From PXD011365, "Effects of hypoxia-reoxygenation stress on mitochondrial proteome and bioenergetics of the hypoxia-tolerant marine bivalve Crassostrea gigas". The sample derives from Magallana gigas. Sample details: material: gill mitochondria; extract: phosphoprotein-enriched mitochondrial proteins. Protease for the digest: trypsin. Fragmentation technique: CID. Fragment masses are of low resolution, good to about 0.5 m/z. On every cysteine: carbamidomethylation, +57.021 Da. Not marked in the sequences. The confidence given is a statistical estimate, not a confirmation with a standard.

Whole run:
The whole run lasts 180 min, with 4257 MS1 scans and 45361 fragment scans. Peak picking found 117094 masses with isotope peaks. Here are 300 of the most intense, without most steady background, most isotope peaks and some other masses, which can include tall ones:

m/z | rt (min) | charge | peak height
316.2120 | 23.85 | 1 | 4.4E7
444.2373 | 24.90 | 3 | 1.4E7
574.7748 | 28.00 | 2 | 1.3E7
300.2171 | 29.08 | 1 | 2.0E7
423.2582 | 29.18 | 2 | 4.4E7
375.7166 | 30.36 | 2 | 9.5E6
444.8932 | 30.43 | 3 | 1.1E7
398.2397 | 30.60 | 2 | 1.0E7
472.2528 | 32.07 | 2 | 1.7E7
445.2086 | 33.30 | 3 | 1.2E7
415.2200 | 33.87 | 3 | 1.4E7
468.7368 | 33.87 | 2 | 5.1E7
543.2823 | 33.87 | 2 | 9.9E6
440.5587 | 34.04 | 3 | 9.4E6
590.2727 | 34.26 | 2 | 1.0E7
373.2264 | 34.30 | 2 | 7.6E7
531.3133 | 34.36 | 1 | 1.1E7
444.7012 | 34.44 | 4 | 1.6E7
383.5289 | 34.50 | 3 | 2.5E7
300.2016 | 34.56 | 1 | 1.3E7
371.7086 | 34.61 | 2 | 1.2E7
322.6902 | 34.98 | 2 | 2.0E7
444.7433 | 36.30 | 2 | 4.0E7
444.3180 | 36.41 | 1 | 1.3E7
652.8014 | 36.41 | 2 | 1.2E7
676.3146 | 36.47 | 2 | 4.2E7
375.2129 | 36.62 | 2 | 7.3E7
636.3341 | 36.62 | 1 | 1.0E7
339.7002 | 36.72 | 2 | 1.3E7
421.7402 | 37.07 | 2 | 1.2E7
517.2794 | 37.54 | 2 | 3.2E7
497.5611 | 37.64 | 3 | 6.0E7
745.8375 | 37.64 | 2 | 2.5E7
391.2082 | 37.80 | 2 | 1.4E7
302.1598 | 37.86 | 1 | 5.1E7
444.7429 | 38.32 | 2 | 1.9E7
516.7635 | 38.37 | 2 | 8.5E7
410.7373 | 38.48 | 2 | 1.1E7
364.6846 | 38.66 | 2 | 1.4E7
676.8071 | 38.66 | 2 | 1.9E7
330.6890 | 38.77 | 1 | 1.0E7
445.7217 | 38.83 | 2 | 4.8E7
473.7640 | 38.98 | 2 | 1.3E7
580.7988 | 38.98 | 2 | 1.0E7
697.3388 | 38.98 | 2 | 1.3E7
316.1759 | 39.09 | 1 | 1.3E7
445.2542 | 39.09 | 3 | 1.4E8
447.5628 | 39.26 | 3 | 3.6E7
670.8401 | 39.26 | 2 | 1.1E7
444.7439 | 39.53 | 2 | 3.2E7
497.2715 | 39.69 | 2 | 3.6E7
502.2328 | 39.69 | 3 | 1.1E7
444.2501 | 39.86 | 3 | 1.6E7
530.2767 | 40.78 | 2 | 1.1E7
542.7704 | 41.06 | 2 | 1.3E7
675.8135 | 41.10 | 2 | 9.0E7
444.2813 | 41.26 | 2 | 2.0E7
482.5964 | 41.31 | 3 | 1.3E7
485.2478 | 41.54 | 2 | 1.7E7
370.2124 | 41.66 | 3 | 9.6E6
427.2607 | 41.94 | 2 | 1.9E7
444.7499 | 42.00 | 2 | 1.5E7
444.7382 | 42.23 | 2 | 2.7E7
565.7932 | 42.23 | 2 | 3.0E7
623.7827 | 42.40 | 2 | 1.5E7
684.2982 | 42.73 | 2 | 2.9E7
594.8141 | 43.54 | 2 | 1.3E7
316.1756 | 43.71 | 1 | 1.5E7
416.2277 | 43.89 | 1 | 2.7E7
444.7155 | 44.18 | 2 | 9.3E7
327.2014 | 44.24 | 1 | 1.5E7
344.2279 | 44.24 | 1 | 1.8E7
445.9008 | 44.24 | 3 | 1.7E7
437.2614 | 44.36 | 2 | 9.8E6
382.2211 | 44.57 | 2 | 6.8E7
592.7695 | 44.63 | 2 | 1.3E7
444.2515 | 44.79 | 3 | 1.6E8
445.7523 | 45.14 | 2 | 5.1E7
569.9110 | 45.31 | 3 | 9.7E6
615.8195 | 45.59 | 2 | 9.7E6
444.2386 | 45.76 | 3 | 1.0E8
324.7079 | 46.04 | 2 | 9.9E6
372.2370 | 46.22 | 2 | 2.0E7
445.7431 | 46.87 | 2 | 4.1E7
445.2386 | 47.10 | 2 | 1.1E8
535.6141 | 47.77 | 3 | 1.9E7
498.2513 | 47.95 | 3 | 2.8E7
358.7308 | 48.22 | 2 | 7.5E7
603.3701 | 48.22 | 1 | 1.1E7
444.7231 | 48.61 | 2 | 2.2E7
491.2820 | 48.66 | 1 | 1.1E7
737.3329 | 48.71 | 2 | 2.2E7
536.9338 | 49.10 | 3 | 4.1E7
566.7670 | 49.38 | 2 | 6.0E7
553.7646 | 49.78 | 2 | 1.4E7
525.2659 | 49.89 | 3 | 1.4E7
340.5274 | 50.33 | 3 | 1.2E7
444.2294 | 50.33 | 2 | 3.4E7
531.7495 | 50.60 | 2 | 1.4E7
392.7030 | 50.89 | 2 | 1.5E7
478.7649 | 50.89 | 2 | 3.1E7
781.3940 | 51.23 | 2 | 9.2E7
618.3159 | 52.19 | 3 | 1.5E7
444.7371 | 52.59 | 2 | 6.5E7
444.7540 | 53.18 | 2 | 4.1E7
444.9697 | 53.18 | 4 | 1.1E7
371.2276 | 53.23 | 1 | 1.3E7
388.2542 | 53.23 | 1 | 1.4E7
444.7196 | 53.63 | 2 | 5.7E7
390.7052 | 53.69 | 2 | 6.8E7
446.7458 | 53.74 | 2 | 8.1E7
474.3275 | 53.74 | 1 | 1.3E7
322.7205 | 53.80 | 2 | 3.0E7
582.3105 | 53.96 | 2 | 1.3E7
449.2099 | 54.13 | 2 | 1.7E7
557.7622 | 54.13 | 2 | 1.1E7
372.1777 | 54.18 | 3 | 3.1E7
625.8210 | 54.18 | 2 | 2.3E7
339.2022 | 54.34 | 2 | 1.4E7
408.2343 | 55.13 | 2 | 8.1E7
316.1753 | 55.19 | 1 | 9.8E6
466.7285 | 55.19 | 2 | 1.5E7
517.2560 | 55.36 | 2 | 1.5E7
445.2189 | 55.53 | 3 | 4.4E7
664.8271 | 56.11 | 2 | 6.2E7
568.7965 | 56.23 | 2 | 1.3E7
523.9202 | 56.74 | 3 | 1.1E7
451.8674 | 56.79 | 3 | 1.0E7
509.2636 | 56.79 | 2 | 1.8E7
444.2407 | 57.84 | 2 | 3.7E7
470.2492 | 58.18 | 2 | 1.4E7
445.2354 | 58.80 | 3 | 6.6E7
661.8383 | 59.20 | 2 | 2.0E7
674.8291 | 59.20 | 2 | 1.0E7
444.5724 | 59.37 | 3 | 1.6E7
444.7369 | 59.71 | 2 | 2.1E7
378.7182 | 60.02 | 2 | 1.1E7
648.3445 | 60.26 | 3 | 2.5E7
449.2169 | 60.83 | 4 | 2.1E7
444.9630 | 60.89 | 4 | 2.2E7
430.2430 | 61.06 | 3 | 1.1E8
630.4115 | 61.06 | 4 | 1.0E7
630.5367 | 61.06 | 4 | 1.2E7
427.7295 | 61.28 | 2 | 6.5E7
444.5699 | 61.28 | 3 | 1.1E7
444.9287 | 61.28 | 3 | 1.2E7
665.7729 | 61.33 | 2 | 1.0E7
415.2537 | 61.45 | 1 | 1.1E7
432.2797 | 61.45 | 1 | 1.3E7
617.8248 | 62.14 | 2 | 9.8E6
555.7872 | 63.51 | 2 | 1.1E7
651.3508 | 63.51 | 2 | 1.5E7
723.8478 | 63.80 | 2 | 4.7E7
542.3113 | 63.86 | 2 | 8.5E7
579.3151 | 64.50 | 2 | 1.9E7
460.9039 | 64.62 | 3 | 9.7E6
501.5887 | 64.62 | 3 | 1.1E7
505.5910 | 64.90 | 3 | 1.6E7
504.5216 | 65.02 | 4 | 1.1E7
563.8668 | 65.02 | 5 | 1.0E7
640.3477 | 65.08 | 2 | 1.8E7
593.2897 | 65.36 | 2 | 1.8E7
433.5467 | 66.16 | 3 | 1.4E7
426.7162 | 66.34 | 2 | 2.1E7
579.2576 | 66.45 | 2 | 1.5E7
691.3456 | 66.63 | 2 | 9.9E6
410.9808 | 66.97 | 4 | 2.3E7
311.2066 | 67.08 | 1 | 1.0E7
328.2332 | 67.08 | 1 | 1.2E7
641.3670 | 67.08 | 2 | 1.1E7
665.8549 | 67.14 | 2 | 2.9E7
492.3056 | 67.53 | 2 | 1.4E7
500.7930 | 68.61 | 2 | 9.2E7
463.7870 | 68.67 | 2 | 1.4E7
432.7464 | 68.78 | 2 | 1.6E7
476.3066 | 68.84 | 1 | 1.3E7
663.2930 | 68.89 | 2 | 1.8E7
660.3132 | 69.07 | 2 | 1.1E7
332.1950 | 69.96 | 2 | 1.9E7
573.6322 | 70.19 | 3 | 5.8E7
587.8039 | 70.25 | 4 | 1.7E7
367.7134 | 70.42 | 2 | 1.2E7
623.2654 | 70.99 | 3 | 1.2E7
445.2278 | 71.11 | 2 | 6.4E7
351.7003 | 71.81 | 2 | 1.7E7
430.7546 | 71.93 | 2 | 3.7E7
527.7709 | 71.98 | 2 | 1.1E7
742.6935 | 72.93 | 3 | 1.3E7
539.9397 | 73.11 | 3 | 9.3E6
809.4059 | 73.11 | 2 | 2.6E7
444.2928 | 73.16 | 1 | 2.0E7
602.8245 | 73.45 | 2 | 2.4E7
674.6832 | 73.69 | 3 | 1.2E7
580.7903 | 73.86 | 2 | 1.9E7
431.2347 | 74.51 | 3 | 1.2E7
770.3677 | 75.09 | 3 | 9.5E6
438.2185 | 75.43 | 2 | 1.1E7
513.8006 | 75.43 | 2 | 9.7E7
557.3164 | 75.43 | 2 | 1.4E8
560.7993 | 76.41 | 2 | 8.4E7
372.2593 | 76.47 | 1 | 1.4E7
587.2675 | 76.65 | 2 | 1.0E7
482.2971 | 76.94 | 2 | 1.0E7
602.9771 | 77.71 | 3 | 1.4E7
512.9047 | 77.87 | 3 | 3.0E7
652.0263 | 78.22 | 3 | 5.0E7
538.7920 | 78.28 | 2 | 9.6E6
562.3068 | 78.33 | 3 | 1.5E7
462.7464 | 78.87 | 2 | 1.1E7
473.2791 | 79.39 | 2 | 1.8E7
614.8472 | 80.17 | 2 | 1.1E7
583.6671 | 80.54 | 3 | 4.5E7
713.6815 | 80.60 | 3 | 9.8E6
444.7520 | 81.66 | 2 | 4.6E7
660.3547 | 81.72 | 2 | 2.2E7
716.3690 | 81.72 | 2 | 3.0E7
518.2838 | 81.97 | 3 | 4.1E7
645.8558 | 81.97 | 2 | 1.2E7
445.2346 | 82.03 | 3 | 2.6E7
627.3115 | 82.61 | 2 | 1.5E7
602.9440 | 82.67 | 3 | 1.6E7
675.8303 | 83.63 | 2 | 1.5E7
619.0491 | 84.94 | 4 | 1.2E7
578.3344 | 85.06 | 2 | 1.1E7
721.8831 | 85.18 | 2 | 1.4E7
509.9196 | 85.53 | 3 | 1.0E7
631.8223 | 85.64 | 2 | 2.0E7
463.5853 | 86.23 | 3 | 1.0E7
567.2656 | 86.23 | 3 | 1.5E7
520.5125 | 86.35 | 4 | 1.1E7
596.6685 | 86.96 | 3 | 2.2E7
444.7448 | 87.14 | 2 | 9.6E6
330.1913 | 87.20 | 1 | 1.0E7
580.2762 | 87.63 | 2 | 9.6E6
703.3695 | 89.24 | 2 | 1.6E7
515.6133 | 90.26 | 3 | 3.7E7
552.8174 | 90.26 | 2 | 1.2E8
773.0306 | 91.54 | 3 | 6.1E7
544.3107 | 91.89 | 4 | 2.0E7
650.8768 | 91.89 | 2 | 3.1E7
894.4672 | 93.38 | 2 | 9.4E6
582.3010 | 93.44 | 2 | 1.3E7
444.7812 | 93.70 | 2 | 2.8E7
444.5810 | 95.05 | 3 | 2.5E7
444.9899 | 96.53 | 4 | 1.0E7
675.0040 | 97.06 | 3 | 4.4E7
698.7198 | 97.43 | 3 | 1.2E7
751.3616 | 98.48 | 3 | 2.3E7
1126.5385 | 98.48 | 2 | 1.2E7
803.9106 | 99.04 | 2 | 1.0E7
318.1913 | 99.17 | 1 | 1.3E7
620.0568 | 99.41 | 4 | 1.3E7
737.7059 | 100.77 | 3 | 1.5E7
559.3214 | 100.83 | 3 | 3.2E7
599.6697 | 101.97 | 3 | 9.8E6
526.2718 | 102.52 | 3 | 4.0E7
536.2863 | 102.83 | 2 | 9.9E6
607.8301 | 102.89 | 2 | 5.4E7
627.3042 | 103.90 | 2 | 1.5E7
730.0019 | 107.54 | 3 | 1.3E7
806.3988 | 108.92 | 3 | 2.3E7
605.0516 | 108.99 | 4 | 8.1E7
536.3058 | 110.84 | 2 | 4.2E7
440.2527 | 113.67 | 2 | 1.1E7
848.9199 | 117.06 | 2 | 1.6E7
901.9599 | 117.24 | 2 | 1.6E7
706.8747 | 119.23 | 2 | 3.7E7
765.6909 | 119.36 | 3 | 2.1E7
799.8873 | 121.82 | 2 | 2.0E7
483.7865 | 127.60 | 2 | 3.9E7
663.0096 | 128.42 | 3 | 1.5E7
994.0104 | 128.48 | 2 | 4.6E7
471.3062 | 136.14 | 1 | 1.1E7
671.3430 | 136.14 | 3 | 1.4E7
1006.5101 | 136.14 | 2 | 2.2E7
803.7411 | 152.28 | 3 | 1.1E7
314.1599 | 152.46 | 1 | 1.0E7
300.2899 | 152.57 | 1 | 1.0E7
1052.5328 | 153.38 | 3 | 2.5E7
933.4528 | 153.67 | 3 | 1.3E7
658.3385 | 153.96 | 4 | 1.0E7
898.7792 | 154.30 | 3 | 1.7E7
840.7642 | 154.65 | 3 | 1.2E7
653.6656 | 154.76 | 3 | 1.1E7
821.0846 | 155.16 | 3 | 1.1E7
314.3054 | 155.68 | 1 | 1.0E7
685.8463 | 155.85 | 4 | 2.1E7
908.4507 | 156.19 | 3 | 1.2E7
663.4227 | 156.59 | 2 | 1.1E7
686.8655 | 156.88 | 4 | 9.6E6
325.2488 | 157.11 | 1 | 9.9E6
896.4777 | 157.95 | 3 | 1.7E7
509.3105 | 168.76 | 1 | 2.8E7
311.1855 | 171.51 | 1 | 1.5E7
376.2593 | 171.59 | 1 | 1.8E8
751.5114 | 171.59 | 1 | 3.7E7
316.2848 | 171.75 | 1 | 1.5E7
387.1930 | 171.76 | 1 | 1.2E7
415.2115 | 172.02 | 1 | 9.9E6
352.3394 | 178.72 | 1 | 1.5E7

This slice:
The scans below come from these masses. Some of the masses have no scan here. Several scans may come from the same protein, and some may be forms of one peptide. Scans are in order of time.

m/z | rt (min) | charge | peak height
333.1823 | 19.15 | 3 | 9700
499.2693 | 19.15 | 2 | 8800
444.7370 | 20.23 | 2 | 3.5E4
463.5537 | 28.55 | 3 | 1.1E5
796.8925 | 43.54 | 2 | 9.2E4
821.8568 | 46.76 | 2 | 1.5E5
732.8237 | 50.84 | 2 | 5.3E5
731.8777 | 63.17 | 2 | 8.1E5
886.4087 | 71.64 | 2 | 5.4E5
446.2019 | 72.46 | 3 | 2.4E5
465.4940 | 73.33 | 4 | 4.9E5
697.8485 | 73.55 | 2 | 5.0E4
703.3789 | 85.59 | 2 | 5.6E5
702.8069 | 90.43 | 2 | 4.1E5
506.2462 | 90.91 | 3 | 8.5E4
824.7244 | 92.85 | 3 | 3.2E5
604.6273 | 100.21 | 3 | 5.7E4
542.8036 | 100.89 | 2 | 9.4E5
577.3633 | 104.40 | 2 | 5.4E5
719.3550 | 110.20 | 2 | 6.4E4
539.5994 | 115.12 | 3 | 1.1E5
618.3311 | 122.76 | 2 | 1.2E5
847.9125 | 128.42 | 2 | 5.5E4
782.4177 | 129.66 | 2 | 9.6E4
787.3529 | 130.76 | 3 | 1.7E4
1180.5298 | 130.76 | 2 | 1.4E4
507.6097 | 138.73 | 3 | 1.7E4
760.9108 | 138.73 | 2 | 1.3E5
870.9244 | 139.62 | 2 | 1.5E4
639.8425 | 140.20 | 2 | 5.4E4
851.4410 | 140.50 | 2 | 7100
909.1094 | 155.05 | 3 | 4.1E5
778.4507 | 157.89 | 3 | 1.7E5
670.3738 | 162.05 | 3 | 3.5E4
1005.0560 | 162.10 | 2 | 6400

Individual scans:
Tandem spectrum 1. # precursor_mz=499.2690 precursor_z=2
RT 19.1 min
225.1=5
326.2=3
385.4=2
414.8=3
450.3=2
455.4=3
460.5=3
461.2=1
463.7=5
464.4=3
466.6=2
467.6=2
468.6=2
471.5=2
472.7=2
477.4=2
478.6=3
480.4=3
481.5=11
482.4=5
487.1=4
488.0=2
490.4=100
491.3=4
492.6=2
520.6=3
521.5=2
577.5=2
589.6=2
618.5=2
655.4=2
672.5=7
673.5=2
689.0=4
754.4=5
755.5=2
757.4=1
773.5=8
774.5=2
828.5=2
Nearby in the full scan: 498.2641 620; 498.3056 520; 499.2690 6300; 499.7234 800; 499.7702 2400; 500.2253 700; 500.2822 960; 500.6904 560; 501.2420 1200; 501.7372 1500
Match: SHTPDLVTK (0.90)
Protein: Lipoyl synthase, mitochondrial (A0A8W8L7E8, Magallana gigas)
Interpreted peaks: 460.5 y4, 672.5 y6, 773.5 y7, 225.1 b2, 326.2 b3, 655.4 y6-NH3, 490.4 prec-H2O++, 673.5 y6 13C, 774.5 y7 13C

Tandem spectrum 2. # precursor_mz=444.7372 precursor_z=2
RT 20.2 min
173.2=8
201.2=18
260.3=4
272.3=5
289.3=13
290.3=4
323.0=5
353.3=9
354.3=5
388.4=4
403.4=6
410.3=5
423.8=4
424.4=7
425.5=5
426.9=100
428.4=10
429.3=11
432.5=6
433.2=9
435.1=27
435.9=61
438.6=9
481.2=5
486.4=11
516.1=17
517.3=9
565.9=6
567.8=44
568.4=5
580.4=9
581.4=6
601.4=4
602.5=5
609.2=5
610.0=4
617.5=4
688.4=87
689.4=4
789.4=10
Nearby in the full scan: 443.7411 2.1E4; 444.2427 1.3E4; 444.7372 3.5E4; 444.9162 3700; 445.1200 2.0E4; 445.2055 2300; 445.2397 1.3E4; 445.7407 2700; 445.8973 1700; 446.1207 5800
Match: VTSDPELK (0.98)
Protein: Methanethiol oxidase (CGI_10018510, K1QI40, Magallana gigas)
Interpreted peaks: 486.4 y4, 601.4 y5, 688.4 y6, 789.4 y7, 201.2 b2, 403.4 b4, 173.2 a2, 435.9 prec-H2O++, 689.4 y6 13C

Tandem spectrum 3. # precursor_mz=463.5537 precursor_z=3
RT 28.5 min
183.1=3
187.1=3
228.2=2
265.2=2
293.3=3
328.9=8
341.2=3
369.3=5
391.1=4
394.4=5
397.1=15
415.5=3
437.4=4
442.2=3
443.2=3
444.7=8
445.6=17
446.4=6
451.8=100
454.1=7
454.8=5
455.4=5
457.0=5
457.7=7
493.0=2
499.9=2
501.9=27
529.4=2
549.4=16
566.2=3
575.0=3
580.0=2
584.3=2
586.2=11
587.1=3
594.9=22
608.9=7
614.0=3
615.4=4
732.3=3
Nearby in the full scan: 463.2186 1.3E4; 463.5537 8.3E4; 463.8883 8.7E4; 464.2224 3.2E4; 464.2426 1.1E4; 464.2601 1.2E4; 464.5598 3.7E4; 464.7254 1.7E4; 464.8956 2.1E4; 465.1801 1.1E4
Match: EAGENTTLSHAMK (0.90)
Protein: Kyphoscoliosis peptidase (CGI_10015149, K1Q9Z3, Magallana gigas)
Interpreted peaks: 394.4 y7++, 444.7 y8++, 501.9 y9++, 594.9 y11++, 397.1 y11+++, 451.8 b9++, 183.1 b2-H2O, 586.2 y11-H2O++ or y11-NH3++

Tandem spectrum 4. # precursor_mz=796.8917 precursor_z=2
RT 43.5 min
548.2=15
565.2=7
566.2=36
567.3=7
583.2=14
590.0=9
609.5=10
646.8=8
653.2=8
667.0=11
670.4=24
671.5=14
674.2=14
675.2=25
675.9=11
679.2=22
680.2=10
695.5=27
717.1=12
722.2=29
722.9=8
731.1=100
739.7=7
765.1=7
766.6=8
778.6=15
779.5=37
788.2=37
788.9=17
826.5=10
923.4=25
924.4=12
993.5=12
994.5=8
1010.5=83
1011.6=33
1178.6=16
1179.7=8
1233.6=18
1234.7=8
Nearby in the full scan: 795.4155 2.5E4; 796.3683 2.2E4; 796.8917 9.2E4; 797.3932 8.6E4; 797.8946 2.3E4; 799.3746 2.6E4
Match: NEGGGPAPSRPGGVNLN (0.99)
Protein: small monomeric GTPase (CGI_10016941, K1R1Q8, Magallana gigas)
Interpreted peaks: 670.4 y7, 826.5 y8, 1010.5 y10, 1178.6 y12, 590.0 y12++, 646.8 y14++, 583.2 b7, 923.4 b10, 1233.6 b14, 993.5 y10-NH3, 565.2 b7-H2O, 566.2 b7-NH3, 731.1 b16++ or y16-H2O++, 788.2 prec-H2O++, 567.3 b7-NH3 13C, 671.5 y7 13C, 924.4 b10 13C, 994.5 y10-NH3 13C, 1011.6 y10 13C, 1179.7 y12 13C, 1234.7 b14 13C

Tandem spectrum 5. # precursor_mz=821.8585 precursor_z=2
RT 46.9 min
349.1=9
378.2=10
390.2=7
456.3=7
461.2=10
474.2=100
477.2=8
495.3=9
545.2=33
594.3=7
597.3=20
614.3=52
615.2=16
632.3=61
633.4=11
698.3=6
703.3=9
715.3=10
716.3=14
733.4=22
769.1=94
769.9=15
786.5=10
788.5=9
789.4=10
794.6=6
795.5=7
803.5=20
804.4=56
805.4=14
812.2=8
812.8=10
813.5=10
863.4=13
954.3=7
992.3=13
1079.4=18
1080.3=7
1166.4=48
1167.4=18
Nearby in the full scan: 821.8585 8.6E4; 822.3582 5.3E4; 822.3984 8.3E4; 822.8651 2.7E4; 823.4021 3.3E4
Match: YDVVSSECNQATNR (0.99)
Protein: Pleiotrophin/Midkine C-terminal domain-containing protein (A0A8W8J195, Magallana gigas)
Interpreted peaks: 390.2 y3, 461.2 y4, 703.3 y6, 863.4 y7, 992.3 y8, 1079.4 y9, 1166.4 y10, 378.2 b3, 477.2 b4, 812.8 prec-H2O++, 1080.3 y9 13C, 1167.4 y10 13C

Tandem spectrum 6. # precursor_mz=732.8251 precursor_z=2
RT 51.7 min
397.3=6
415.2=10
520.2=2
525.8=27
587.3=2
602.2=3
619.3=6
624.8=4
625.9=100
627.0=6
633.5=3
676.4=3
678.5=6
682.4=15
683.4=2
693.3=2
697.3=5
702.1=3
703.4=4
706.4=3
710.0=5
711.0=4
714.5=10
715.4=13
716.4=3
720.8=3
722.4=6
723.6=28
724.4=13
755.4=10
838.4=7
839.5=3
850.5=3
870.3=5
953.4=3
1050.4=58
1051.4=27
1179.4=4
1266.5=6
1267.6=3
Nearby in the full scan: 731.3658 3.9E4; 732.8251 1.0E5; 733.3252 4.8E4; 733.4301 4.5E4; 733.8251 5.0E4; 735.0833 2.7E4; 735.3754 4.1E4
Match: TPSEPDCGTTMLR (0.99)
Protein: Zinc transporter ZIP10 (A0A8W8NEH0, Magallana gigas)
Interpreted peaks: 520.2 y4, 678.5 y6, 838.4 y7, 953.4 y8, 1050.4 y9, 525.8 y9++, 1179.4 y10, 1266.5 y11, 682.4 y12++, 415.2 b4, 397.3 b4-H2O, 723.6 prec-H2O++, 839.5 y7 13C, 1051.4 y9 13C, 1267.6 y11 13C

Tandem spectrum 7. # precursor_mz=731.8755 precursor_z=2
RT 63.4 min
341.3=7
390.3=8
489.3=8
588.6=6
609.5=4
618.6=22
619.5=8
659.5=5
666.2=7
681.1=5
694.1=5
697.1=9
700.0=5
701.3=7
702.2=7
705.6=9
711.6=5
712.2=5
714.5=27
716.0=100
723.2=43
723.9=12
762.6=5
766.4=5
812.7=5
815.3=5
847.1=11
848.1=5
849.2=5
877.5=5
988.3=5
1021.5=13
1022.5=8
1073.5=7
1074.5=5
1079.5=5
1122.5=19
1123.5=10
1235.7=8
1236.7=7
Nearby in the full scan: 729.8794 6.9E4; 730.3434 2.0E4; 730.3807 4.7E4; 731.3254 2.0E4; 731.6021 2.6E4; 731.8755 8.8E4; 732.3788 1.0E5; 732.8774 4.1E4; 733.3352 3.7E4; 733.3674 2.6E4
Match: NIITGSN(deam)SSVVGSAR (0.98)
Protein: Apolipoprotein D (CGI_10018491, K1PRB6, Magallana gigas)
Interpreted peaks: 390.3 y4, 489.3 y5, 588.6 y6, 762.6 y8, 877.5 y9, 1021.5 y11, 1122.5 y12, 1235.7 y13, 618.6 y13++, 341.3 b3, 701.3 b7, 1073.5 b11, 723.2 prec-H2O++, 1022.5 y11 13C, 1074.5 b11 13C, 1123.5 y12 13C, 1236.7 y13 13C

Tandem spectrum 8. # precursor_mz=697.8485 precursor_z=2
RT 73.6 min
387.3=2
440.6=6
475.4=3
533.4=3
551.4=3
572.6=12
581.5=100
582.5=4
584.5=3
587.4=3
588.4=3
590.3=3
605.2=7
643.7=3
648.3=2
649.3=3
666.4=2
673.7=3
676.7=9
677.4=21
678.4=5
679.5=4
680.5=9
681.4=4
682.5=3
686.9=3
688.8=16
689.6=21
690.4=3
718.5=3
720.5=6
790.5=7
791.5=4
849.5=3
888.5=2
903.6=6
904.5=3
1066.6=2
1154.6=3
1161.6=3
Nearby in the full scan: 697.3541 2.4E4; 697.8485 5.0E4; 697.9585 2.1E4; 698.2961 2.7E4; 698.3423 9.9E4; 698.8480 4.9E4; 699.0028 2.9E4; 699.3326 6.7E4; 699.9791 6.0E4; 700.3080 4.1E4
Match: LNTYLISDDQGR (0.99)
Protein: Mammalian ependymin-related protein 1 (A0A8W8JTS3, Magallana gigas)
Interpreted peaks: 590.3 y5, 677.4 y6, 790.5 y7, 1066.6 y9, 584.5 y10++, 718.5 b6, 587.4 b5-H2O, 688.8 prec-H2O++, 678.4 y6 13C, 791.5 y7 13C

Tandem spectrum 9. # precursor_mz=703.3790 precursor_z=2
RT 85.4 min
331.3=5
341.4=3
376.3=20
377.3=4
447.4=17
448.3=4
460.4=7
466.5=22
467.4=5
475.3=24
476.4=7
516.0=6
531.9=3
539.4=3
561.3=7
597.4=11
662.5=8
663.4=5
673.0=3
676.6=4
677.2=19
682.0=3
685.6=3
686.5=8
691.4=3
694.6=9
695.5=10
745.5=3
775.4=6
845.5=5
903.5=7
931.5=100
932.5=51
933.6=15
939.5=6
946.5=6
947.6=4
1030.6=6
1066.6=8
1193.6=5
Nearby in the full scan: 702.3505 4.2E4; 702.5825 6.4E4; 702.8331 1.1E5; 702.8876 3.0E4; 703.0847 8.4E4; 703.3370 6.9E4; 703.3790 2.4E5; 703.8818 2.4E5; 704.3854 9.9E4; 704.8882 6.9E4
Match: LVYVPCITPTSR (0.90)
Protein: Methanethiol oxidase (CGI_10018510, K1QI40, Magallana gigas)
Interpreted peaks: 460.4 y4, 561.3 y5, 931.5 y8, 466.5 y8++, 1030.6 y9, 516.0 y9++, 1193.6 y10, 597.4 y10++, 376.3 b3, 475.3 b4, 845.5 b7, 946.5 b8, 447.4 a4, 694.6 prec-H2O++, 377.3 b3 13C, 476.4 b4 13C, 932.5 y8 13C, 947.6 b8 13C

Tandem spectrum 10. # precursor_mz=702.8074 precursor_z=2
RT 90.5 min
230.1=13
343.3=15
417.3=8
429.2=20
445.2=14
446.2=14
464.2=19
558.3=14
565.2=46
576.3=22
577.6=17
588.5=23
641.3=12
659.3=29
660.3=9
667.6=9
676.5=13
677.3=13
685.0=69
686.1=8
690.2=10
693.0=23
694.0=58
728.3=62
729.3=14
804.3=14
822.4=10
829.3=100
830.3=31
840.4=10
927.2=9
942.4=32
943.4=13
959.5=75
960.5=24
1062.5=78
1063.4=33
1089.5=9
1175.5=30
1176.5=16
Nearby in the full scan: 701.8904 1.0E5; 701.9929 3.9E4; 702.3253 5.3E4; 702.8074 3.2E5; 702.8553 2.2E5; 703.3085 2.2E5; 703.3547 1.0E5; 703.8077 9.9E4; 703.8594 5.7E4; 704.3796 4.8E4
Match: EADFLTYTCER (0.99)
Protein: Caspase family p20 domain-containing protein (A0A8W8L071, Magallana gigas)
Interpreted peaks: 464.2 y3, 565.2 y4, 728.3 y5, 829.3 y6, 942.4 y7, 1089.5 y8, 576.3 b5, 677.3 b6, 840.4 b7, 445.2 b4-H2O, 558.3 b5-H2O, 659.3 b6-H2O, 822.4 b7-H2O, 446.2 y3-H2O or b4-NH3, 694.0 prec-H2O++, 660.3 b6-H2O 13C, 729.3 y5 13C, 830.3 y6 13C, 943.4 y7 13C

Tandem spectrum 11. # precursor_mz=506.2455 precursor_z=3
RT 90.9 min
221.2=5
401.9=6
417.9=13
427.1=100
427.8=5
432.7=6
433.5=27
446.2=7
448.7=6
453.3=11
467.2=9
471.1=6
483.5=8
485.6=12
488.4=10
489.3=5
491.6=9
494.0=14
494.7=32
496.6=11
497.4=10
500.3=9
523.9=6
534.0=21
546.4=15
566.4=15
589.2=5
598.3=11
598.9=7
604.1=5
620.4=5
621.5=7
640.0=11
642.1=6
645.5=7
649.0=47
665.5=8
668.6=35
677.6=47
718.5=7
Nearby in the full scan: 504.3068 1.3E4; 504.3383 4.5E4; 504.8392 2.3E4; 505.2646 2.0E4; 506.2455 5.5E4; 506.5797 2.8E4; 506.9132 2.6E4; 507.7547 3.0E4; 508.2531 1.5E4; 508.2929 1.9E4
Match: YGTETYHVLFMR (0.99)
Protein: Kyphoscoliosis peptidase (CGI_10015149, K1Q9Z3, Magallana gigas)
Interpreted peaks: 453.3 y3, 566.4 y4, 665.5 y5, 401.9 y6++, 483.5 y7++, 534.0 y8++, 598.3 y9++, 649.0 y10++, 677.6 y11++, 221.2 b2, 427.1 b7++, 640.0 y10-H2O++, 668.6 y11-H2O++, 417.9 b7-H2O++, 467.2 b8-H2O++, 500.3 prec-H2O+++

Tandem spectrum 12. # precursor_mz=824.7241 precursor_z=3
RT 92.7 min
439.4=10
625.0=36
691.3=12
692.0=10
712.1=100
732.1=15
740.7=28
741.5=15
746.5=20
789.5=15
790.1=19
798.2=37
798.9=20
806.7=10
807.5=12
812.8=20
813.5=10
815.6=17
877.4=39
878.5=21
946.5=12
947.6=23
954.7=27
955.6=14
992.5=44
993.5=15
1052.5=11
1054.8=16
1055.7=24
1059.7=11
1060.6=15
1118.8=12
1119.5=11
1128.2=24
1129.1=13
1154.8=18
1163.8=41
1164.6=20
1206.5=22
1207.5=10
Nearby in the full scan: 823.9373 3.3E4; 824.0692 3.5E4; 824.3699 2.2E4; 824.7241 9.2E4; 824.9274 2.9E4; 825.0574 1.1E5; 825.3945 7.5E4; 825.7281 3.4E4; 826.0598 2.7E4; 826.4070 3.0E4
Match: KTECADYLATIDVDPNSPTYAK (0.90)
Protein: Methanethiol oxidase (CGI_10018510, K1QI40, Magallana gigas)
Interpreted peaks: 877.4 y8, 439.4 y8++, 992.5 y9, 1206.5 y11, 746.5 y14++, 1052.5 b9, 691.3 b12++, 740.7 b13++, 798.2 b14++, 947.6 b17++, 1128.2 b20++, 1163.8 b21++, 625.0 b11-H2O++, 789.5 b14-H2O++, 878.5 y8 13C, 993.5 y9 13C, 1207.5 y11 13C

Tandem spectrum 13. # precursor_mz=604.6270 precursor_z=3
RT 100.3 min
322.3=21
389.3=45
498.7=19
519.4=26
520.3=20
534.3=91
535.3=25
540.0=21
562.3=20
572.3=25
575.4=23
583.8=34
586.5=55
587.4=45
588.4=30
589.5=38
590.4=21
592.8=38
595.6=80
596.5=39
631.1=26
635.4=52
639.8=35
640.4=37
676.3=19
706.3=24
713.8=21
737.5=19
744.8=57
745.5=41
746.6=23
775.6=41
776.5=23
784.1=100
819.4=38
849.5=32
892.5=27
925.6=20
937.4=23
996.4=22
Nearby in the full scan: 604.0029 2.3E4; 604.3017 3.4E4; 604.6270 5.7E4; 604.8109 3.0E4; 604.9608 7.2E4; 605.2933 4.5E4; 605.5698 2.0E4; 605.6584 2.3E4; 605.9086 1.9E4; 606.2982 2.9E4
Match: SKSEMLVECLTPDFR (0.90)
Protein: Lipoyl synthase, mitochondrial (A0A8W8L7E8, Magallana gigas)
Interpreted peaks: 322.3 y2, 534.3 y4, 635.4 y5, 519.4 y8++, 676.3 b6, 775.6 b7, 589.5 b10++, 639.8 b11++, 819.4 b14++, 631.1 b11-H2O++, 535.3 y4 13C, 776.5 b7 13C

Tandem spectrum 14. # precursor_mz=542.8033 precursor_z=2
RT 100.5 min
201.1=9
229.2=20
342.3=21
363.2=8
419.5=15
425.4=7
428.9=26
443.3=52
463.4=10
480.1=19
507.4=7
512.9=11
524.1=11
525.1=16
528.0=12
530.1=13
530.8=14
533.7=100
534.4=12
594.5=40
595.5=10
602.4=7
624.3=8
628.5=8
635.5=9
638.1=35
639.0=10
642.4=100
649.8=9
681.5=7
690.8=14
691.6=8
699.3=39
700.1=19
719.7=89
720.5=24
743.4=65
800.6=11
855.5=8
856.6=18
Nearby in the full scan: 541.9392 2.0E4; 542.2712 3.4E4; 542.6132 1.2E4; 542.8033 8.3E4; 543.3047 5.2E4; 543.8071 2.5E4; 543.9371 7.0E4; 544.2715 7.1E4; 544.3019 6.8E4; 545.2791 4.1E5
Match: DLLTPLEQR (0.90)
Protein: Transmembrane protein 143 (A0A8W8JR26, Magallana gigas)
Interpreted peaks: 642.4 y5, 743.4 y6, 856.6 y7, 428.9 y7++, 229.2 b2, 342.3 b3, 443.3 b4, 363.2 y6-H2O++, 425.4 b4-H2O, 201.1 a2, 533.7 prec-H2O++

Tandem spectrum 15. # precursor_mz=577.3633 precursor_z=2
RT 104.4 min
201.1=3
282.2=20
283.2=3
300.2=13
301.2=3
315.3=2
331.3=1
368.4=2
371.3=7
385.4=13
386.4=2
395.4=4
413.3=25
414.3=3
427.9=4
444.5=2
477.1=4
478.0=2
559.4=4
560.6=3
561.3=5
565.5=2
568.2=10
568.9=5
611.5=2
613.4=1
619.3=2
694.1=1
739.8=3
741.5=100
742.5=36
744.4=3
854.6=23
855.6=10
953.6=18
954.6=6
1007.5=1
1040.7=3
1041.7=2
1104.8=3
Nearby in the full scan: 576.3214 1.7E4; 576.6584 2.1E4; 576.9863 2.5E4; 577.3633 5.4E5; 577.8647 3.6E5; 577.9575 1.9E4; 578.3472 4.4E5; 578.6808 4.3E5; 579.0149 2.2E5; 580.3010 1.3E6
Match: LSVLPLEAAIK (0.99)
Protein: a variant or close relative of Transmembrane protein 143 (A0A8W8JR26, Magallana gigas)
Interpreted peaks: 331.3 y3, 741.5 y7, 371.3 y7++, 854.6 y8, 427.9 y8++, 953.6 y9, 1040.7 y10, 201.1 b2, 300.2 b3, 413.3 b4, 282.2 b3-H2O, 395.4 b4-H2O, 385.4 a4, 568.2 prec-H2O++, 414.3 b4 13C, 742.5 y7 13C, 855.6 y8 13C, 954.6 y9 13C, 1041.7 y10 13C

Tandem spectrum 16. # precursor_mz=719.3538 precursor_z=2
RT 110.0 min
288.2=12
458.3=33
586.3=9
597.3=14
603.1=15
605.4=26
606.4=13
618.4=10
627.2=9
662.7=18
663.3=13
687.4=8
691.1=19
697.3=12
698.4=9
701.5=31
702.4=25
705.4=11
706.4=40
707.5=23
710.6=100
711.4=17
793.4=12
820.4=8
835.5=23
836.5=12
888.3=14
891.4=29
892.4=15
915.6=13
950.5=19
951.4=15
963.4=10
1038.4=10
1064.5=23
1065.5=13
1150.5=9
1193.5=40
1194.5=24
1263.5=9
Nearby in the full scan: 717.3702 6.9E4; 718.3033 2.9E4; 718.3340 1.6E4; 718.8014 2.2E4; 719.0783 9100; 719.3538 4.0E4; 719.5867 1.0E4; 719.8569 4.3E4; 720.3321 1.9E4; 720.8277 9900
Match: LMENDETFGLLR (0.99)
Protein: Neuronal acetylcholine receptor subunit non-alpha-2 (CGI_10016138, K1QVD7, Magallana gigas)
Interpreted peaks: 288.2 y2, 458.3 y4, 605.4 y5, 706.4 y6, 835.5 y7, 950.5 y8, 1064.5 y9, 1193.5 y10, 597.3 y10++, 663.3 y11++, 603.1 b5, 1150.5 b10, 1263.5 b11, 586.3 b5-NH3, 963.4 b8-NH3, 710.6 prec-H2O++, 606.4 y5 13C, 707.5 y6 13C, 836.5 y7 13C, 1065.5 y9 13C, 1194.5 y10 13C

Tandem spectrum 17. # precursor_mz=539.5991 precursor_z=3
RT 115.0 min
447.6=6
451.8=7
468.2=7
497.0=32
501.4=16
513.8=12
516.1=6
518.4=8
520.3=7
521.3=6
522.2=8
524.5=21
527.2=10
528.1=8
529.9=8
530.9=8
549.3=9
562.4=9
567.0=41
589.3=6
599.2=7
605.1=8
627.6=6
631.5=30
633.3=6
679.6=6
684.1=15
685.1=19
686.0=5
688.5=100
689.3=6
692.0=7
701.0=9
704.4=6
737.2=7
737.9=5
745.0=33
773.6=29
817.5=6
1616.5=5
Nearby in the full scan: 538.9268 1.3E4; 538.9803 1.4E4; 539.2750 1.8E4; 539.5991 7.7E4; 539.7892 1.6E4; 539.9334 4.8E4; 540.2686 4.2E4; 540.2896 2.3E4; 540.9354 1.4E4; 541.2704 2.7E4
Match: AGLNEMVEFVTHNR (0.99)
Protein: Serine/threonine protein phosphatase 2A regulatory subunit (A0A8W8I2I5, Magallana gigas)
Interpreted peaks: 527.2 y4, 451.8 y7++, 501.4 y8++, 567.0 y9++, 631.5 y10++, 688.5 y11++, 745.0 y12++, 516.1 y13+++, 468.2 b5-NH3, 599.2 b6-NH3, 773.6 y13++ or y6

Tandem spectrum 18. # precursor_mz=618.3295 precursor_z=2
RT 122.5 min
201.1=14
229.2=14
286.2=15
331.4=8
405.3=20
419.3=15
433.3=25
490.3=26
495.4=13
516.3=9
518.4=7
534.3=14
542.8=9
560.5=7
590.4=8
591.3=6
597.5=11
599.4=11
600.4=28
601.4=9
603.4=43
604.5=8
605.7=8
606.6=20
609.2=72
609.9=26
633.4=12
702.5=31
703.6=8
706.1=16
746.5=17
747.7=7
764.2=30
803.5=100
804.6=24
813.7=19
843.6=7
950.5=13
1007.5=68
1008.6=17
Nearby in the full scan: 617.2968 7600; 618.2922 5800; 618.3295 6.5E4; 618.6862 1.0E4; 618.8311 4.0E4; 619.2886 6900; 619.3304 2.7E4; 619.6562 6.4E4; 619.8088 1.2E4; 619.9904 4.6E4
Match: DLGFTVLDVEK (0.99)
Protein: Caspase family p20 domain-containing protein (A0A8W8L071, Magallana gigas)
Interpreted peaks: 490.3 y4, 603.4 y5, 702.5 y6, 803.5 y7, 950.5 y8, 1007.5 y9, 229.2 b2, 286.2 b3, 433.3 b4, 534.3 b5, 633.4 b6, 746.5 b7, 495.4 y9-H2O++, 516.3 b5-H2O, 843.6 b8-H2O, 201.1 a2, 405.3 a4, 609.2 prec-H2O++, 604.5 y5 13C, 703.6 y6 13C, 747.7 b7 13C, 804.6 y7 13C, 1008.6 y9 13C

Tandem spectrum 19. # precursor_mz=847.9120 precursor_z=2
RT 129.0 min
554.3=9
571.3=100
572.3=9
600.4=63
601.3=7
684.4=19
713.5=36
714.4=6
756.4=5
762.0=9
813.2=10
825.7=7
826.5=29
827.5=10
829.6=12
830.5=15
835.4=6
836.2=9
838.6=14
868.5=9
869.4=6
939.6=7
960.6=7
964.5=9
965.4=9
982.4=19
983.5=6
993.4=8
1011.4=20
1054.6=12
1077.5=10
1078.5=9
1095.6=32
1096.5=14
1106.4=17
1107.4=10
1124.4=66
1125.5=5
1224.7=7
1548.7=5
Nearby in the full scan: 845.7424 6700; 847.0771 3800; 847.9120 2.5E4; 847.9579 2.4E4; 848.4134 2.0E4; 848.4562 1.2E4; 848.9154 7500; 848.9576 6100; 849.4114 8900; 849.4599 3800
Match: (pyro)-QLM(ox)VEGNPNIQTSHK (0.75)
Protein: Leucine-rich repeat and WD repeat-containing protein 1 (A0A8W8JXY4, Magallana gigas), if the peptide is right
Interpreted peaks: 600.4 y5, 713.5 y6, 827.5 y7, 1095.6 y10, 1224.7 y11, 868.5 b8, 982.4 b9, 1548.7 b14, 964.5 b9-H2O, 1077.5 b10-H2O, 601.3 y5 13C, 714.4 y6 13C, 869.4 b8 13C, 983.5 b9 13C, 1096.5 y10 13C

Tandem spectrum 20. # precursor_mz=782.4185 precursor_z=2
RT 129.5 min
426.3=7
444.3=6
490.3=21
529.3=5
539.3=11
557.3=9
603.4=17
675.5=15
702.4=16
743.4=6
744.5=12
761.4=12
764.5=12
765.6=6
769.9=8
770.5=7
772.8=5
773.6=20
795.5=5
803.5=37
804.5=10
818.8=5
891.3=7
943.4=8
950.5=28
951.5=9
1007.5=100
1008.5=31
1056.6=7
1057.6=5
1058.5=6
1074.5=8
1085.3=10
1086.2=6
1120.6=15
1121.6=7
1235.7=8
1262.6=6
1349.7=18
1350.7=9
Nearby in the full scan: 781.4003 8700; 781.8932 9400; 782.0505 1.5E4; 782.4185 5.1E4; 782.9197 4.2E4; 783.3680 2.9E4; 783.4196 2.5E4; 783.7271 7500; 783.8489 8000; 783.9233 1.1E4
Relative to scan 18, this peptide measures about 328.18 Da heavier. Shared peaks include that scan's y4, y5, y6, y7, y8 and y9. Moved by the same mass: scan 18's b2 to 557.3 (b5 here), b4 to 761.4 (b7 here), b7 to 1074.5 (b10 here).
Match: TLNDLGFTVLDVEK (0.99)
Protein: Caspase family p20 domain-containing protein (A0A8W8L071, Magallana gigas)
Interpreted peaks: 490.3 y4, 603.4 y5, 702.4 y6, 803.5 y7, 950.5 y8, 1007.5 y9, 1120.6 y10, 1235.7 y11, 1349.7 y12, 675.5 y12++, 444.3 b4, 557.3 b5, 761.4 b7, 1074.5 b10, 426.3 b4-H2O, 539.3 b5-H2O, 743.4 b7-H2O, 943.4 b9-H2O, 1056.6 b10-H2O, 529.3 a5, 773.6 prec-H2O++, 804.5 y7 13C, 951.5 y8 13C, 1008.5 y9 13C, 1121.6 y10 13C, 1350.7 y12 13C

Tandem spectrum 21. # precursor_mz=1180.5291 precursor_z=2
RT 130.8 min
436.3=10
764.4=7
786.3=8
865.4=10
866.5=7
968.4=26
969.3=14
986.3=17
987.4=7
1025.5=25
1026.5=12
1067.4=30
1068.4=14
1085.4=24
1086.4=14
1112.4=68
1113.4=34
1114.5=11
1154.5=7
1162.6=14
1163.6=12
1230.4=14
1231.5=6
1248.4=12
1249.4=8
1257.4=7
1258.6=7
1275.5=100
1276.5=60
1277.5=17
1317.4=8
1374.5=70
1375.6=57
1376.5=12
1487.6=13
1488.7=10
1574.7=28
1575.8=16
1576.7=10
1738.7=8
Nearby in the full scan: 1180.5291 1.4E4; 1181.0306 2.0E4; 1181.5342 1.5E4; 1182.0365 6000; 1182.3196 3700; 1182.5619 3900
Match: TDYDQYSIVYSCTNTLFNR (0.99)
Protein: Apolipoprotein D (CGI_10018491, K1PRB6, Magallana gigas)
Interpreted peaks: 436.3 y3, 764.4 y6, 865.4 y7, 1025.5 y8, 1112.4 y9, 1275.5 y10, 1374.5 y11, 1487.6 y12, 1574.7 y13, 786.3 b6, 986.3 b8, 1085.4 b9, 1248.4 b10, 1257.4 y10-H2O, 968.4 b8-H2O, 1067.4 b9-H2O, 1230.4 b10-H2O, 1317.4 b11-H2O, 866.5 y7 13C, 987.4 b8 13C, 1026.5 y8 13C, 1068.4 b9-H2O 13C, 1086.4 b9 13C, 1113.4 y9 13C, 1249.4 b10 13C, 1276.5 y10 13C, 1375.6 y11 13C, 1488.7 y12 13C, 1575.8 y13 13C

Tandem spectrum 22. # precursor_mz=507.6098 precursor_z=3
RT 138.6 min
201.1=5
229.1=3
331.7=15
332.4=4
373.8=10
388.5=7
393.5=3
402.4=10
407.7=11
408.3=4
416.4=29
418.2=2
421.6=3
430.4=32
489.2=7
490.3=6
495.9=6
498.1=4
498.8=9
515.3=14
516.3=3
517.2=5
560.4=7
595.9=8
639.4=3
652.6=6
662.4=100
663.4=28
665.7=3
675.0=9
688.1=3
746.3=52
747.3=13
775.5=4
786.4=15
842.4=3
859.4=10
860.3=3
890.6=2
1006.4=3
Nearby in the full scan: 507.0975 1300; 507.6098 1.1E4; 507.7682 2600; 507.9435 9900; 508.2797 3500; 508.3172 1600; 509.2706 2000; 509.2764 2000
Match: TAMNVNDIFLAIAK (0.99)
Protein: small monomeric GTPase (CGI_10016941, K1R1Q8, Magallana gigas)
Interpreted peaks: 402.4 y4, 515.3 y5, 662.4 y6, 331.7 y6++, 775.5 y7, 388.5 y7++, 890.6 y8, 675.0 y12++, 418.2 b4, 517.2 b5, 746.3 b7, 373.8 b7++, 859.4 b8, 430.4 b8++, 1006.4 b9, 560.4 b10++, 595.9 b11++, 688.1 b13++, 201.1 y2-NH3, 842.4 b8-NH3, 489.2 a5, 516.3 y5 13C, 663.4 y6 13C, 747.3 b7 13C, 860.3 b8 13C

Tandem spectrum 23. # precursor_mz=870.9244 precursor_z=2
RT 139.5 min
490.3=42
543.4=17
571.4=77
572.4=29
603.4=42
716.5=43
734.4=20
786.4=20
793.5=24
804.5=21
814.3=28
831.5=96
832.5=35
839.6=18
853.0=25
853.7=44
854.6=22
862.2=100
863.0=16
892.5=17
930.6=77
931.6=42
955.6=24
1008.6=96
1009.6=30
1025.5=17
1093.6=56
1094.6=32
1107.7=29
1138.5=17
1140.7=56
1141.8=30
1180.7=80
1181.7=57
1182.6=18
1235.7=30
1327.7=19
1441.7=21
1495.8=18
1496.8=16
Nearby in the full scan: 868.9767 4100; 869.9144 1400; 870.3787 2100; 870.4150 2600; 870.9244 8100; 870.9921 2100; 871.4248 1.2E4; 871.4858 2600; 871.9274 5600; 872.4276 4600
Match: LGEGGFSYVDLIEDAR (0.99)
Protein: non-specific serine/threonine protein kinase (A0A8W8MB05, Magallana gigas)
Interpreted peaks: 490.3 y4, 603.4 y5, 716.5 y6, 831.5 y7, 930.6 y8, 1093.6 y9, 1180.7 y10, 1327.7 y11, 1441.7 y13, 1025.5 b10, 1138.5 b11, 1495.8 b14, 543.4 b6-H2O, 793.5 b8-H2O, 892.5 b9-H2O, 862.2 prec-H2O++, 832.5 y7 13C, 931.6 y8 13C, 1094.6 y9 13C, 1181.7 y10 13C, 1496.8 b14 13C

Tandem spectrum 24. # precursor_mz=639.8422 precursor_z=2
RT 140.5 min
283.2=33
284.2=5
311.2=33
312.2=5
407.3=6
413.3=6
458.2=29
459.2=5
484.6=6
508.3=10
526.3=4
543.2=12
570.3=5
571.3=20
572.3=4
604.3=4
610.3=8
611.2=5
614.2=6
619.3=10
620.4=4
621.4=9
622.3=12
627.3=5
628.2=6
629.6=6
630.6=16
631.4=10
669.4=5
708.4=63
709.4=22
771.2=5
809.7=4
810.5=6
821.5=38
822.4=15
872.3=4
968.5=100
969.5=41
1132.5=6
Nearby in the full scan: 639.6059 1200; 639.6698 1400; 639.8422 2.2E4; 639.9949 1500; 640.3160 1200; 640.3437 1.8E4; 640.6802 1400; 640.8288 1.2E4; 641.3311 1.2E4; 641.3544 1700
Match: YFFIAETFLK (0.99)
Protein: Apolipoprotein D (CGI_10018491, K1PRB6, Magallana gigas)
Interpreted peaks: 407.3 y3, 508.3 y4, 708.4 y6, 821.5 y7, 968.5 y8, 311.2 b2, 458.2 b3, 571.3 b4, 872.3 b7, 1132.5 b9, 619.3 y5-H2O, 283.2 a2, 543.2 a4, 614.2 a5, 630.6 prec-H2O++, 459.2 b3 13C, 572.3 b4 13C, 620.4 y5-H2O 13C, 709.4 y6 13C, 822.4 y7 13C, 969.5 y8 13C

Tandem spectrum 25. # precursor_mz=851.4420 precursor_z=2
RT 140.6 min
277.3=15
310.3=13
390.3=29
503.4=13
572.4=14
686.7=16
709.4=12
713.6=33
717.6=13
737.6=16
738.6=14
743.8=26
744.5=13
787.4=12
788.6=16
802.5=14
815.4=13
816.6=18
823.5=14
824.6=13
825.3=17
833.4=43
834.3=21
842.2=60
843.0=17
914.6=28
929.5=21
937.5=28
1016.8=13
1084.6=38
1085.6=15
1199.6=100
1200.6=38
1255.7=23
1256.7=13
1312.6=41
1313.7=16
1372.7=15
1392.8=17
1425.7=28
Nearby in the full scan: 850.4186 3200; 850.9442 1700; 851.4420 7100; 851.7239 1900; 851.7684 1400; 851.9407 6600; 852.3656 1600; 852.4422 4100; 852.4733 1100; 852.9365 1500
Match: IYLIDFNDGELVYK (0.99)
Protein: Receptor ligand binding region domain-containing protein (A0A8W8N7I1, Magallana gigas)
Interpreted peaks: 310.3 y2, 823.5 y7, 937.5 y8, 1084.6 y9, 1199.6 y10, 1312.6 y11, 1425.7 y12, 713.6 y12++, 277.3 b2, 390.3 b3, 503.4 b4, 1392.8 b12, 842.2 prec-H2O++, 1085.6 y9 13C, 1200.6 y10 13C, 1313.7 y11 13C

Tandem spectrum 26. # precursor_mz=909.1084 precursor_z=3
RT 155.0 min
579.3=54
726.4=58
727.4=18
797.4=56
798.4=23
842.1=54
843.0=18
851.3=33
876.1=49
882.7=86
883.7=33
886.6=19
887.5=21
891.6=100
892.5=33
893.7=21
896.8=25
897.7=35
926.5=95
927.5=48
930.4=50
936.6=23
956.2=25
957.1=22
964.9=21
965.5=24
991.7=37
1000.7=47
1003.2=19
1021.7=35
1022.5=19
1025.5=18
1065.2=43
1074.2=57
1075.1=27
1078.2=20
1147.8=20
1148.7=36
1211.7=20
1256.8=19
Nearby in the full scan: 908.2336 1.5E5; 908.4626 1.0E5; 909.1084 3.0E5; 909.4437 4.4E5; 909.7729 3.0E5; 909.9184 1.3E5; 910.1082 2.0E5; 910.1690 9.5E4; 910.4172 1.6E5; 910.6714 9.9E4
Match: NVVEELGIDKWNTDSVEAFFQER (0.99)
Protein: Selenoprotein F (A0A8W8HTR2, Magallana gigas)
Interpreted peaks: 579.3 y4, 726.4 y5, 797.4 y6, 926.5 y7, 1025.5 y8, 936.6 y15++, 1021.7 y17++, 1078.2 y18++, 1256.8 y21++, 851.3 b15++, 964.9 b17++, 1000.7 b18++, 1074.2 b19++, 1147.8 b20++, 1211.7 b21++, 956.2 b17-H2O++, 727.4 y5 13C, 798.4 y6 13C, 927.5 y7 13C

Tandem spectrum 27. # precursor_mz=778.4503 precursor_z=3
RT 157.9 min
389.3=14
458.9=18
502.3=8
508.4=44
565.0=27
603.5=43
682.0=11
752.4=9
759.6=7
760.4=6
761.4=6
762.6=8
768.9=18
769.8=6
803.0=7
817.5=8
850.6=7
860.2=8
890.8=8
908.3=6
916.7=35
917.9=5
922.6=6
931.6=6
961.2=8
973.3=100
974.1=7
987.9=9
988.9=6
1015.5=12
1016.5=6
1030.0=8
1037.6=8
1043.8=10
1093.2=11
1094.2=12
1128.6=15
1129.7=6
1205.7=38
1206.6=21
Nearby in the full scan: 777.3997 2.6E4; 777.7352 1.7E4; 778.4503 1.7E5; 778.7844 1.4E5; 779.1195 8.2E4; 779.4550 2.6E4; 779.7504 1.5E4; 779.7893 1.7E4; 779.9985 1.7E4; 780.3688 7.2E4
Match: IHLLDPQVVIPAFQFLLNQK (0.99)
Protein: Uncharacterized protein (A0A8W8N6W3, Magallana gigas)
Interpreted peaks: 389.3 y3, 502.3 y4, 762.6 y6, 890.8 y7, 1037.6 y8, 1205.7 y10, 603.5 y10++, 817.5 b7, 458.9 b8++, 1015.5 b9, 508.4 b9++, 1128.6 b10, 565.0 b10++, 860.2 b15++, 973.3 b17++, 1030.0 b18++, 1094.2 b19++, 916.7 b16++ or b8, 1016.5 b9 13C, 1129.7 b10 13C, 1206.6 y10 13C

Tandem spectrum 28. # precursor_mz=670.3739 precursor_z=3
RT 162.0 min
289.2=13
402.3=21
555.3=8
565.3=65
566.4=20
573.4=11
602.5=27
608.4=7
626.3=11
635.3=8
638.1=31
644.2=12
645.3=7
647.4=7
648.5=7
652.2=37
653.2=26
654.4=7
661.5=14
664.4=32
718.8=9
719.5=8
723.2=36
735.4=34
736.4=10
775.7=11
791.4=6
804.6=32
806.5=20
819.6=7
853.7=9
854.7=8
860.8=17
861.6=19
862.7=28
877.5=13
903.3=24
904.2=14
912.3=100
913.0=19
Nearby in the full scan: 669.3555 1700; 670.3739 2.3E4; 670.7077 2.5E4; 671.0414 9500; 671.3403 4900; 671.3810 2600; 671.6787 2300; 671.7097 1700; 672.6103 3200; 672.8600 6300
Match: SVVSSLAFDLLAAAVYLNR (0.99)
Protein: DUF1772 domain-containing protein (CGI_10027534, K1RNJ8, Magallana gigas)
Interpreted peaks: 289.2 y2, 402.3 y3, 565.3 y4, 664.4 y5, 735.4 y6, 806.5 y7, 877.5 y8, 775.7 y14++, 862.7 y16++, 912.3 y17++, 573.4 b6, 644.2 b7, 791.4 b8, 602.5 b12++, 638.1 b13++, 723.2 b15++, 804.6 b16++, 647.4 y5-NH3, 555.3 b6-H2O, 626.3 b7-H2O, 566.4 y4 13C, 736.4 y6 13C

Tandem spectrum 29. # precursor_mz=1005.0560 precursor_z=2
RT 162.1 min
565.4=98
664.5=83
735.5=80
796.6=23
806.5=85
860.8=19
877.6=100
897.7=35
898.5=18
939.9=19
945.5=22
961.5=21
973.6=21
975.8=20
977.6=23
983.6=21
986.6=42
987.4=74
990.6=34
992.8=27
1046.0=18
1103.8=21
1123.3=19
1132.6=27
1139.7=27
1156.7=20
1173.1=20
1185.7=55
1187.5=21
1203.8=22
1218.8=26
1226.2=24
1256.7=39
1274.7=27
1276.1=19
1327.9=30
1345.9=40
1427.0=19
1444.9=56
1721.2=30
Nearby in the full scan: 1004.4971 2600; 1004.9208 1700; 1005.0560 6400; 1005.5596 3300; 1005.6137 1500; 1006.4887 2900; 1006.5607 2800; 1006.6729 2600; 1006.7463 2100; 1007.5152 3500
Same neutral mass as scan 28, at another charge and at about the same time. Recurring here: scan 28's y4, y5, y6, y7 and y8.
Match: SVVSSLAFDLLAAAVYLNR (0.99)
Protein: DUF1772 domain-containing protein (CGI_10027534, K1RNJ8, Magallana gigas)
Interpreted peaks: 565.4 y4, 664.5 y5, 735.5 y6, 806.5 y7, 877.6 y8, 990.6 y9, 1103.8 y10, 1218.8 y11, 961.5 y18++, 1132.6 b11, 1203.8 b12, 1274.7 b13, 1345.9 b14, 1444.9 b15, 1721.2 b17, 973.6 y9-NH3, 1185.7 b12-H2O, 1256.7 b13-H2O, 1327.9 b14-H2O, 1427.0 b15-H2O

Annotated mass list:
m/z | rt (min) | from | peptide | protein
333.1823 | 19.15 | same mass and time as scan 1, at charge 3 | SHTPDLVTK | Lipoyl synthase, mitochondrial (A0A8W8L7E8)
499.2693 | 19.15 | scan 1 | SHTPDLVTK | Lipoyl synthase, mitochondrial (A0A8W8L7E8)
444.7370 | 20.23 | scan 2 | VTSDPELK | Methanethiol oxidase (K1QI40)
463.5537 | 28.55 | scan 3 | EAGENTTLSHAMK | Kyphoscoliosis peptidase (K1Q9Z3)
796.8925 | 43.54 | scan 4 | NEGGGPAPSRPGGVNLN | small monomeric GTPase (K1R1Q8)
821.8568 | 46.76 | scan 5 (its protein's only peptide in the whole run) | YDVVSSECNQATNR | Pleiotrophin/Midkine C-terminal domain-containing protein (A0A8W8J195) (rests on one peptide)
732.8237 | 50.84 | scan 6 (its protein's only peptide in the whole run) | TPSEPDCGTTMLR | Zinc transporter ZIP10 (A0A8W8NEH0) (rests on one peptide)
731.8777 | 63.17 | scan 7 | NIITGSN(deam)SSVVGSAR | Apolipoprotein D (K1PRB6)
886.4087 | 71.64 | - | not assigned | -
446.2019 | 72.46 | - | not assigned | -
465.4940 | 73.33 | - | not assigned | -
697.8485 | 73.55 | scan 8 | LNTYLISDDQGR | Mammalian ependymin-related protein 1 (A0A8W8JTS3)
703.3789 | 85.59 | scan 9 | LVYVPCITPTSR | Methanethiol oxidase (K1QI40)
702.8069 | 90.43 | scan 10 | EADFLTYTCER | Caspase family p20 domain-containing protein (A0A8W8L071)
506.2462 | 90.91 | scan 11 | YGTETYHVLFMR | Kyphoscoliosis peptidase (K1Q9Z3)
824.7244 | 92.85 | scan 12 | KTECADYLATIDVDPNSPTYAK | Methanethiol oxidase (K1QI40)
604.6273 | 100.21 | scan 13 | SKSEMLVECLTPDFR | Lipoyl synthase, mitochondrial (A0A8W8L7E8)
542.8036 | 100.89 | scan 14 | DLLTPLEQR | Transmembrane protein 143 (A0A8W8JR26)
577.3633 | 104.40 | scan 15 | LSVLPLEAAIK | a variant or close relative of Transmembrane protein 143 (A0A8W8JR26)
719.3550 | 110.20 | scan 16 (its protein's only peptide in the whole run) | LMENDETFGLLR | Neuronal acetylcholine receptor subunit non-alpha-2 (K1QVD7) (rests on one peptide)
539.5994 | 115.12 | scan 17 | AGLNEMVEFVTHNR | Serine/threonine protein phosphatase 2A regulatory subunit (A0A8W8I2I5)
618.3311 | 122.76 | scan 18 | DLGFTVLDVEK | Caspase family p20 domain-containing protein (A0A8W8L071)
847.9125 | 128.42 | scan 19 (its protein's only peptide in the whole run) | (pyro)-QLM(ox)VEGNPNIQTSHK (uncertain) | Leucine-rich repeat and WD repeat-containing protein 1 (A0A8W8JXY4), if the peptide is right (rests on one peptide)
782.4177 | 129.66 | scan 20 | TLNDLGFTVLDVEK | Caspase family p20 domain-containing protein (A0A8W8L071)
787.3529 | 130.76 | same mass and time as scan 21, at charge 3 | TDYDQYSIVYSCTNTLFNR | Apolipoprotein D (K1PRB6)
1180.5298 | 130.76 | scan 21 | TDYDQYSIVYSCTNTLFNR | Apolipoprotein D (K1PRB6)
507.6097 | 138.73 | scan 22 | TAMNVNDIFLAIAK | small monomeric GTPase (K1R1Q8)
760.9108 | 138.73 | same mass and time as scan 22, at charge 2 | TAMNVNDIFLAIAK | small monomeric GTPase (K1R1Q8)
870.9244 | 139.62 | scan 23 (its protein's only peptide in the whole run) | LGEGGFSYVDLIEDAR | non-specific serine/threonine protein kinase (A0A8W8MB05) (rests on one peptide)
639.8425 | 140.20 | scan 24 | YFFIAETFLK | Apolipoprotein D (K1PRB6)
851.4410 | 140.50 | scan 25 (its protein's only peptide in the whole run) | IYLIDFNDGELVYK | Receptor ligand binding region domain-containing protein (A0A8W8N7I1) (rests on one peptide)
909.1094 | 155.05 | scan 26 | NVVEELGIDKWNTDSVEAFFQER | Selenoprotein F (A0A8W8HTR2)
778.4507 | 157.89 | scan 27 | IHLLDPQVVIPAFQFLLNQK | Uncharacterized protein (A0A8W8N6W3)
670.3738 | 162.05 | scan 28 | SVVSSLAFDLLAAAVYLNR | DUF1772 domain-containing protein (K1RNJ8)
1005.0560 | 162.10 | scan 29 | SVVSSLAFDLLAAAVYLNR | DUF1772 domain-containing protein (K1RNJ8)

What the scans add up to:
- Scans 1 and 13: 2 peptides of Lipoyl synthase, mitochondrial (A0A8W8L7E8, Magallana gigas). These scans cover residues 197-211 and 261-269 of its 372 residues.
- Scans 2, 9 and 12: 3 peptides of Methanethiol oxidase (CGI_10018510, K1QI40, Magallana gigas). These scans cover residues 24-57 and 361-368 of its 479 residues.
- Scans 3 and 11: 2 peptides of Kyphoscoliosis peptidase (CGI_10015149, K1Q9Z3, Magallana gigas). These scans cover residues 476-487 and 881-893 of its 1058 residues.
- Scans 4 and 22: 2 peptides of small monomeric GTPase (CGI_10016941, K1R1Q8, Magallana gigas). These scans cover residues 166-179 and 184-200 of its 213 residues.
- Scans 7, 21 and 24: 3 peptides of Apolipoprotein D (CGI_10018491, K1PRB6, Magallana gigas). These scans cover residues 52-61, 83-97 and 125-143 of its 189 residues.
- Scans 10, 18 and 20: 3 peptides of Caspase family p20 domain-containing protein (A0A8W8L071, Magallana gigas). These scans cover residues 50-63 and 174-184 of its 253 residues.
- Scans 14 and 15: 2 peptides of Transmembrane protein 143 (A0A8W8JR26, Magallana gigas) or of its close relatives.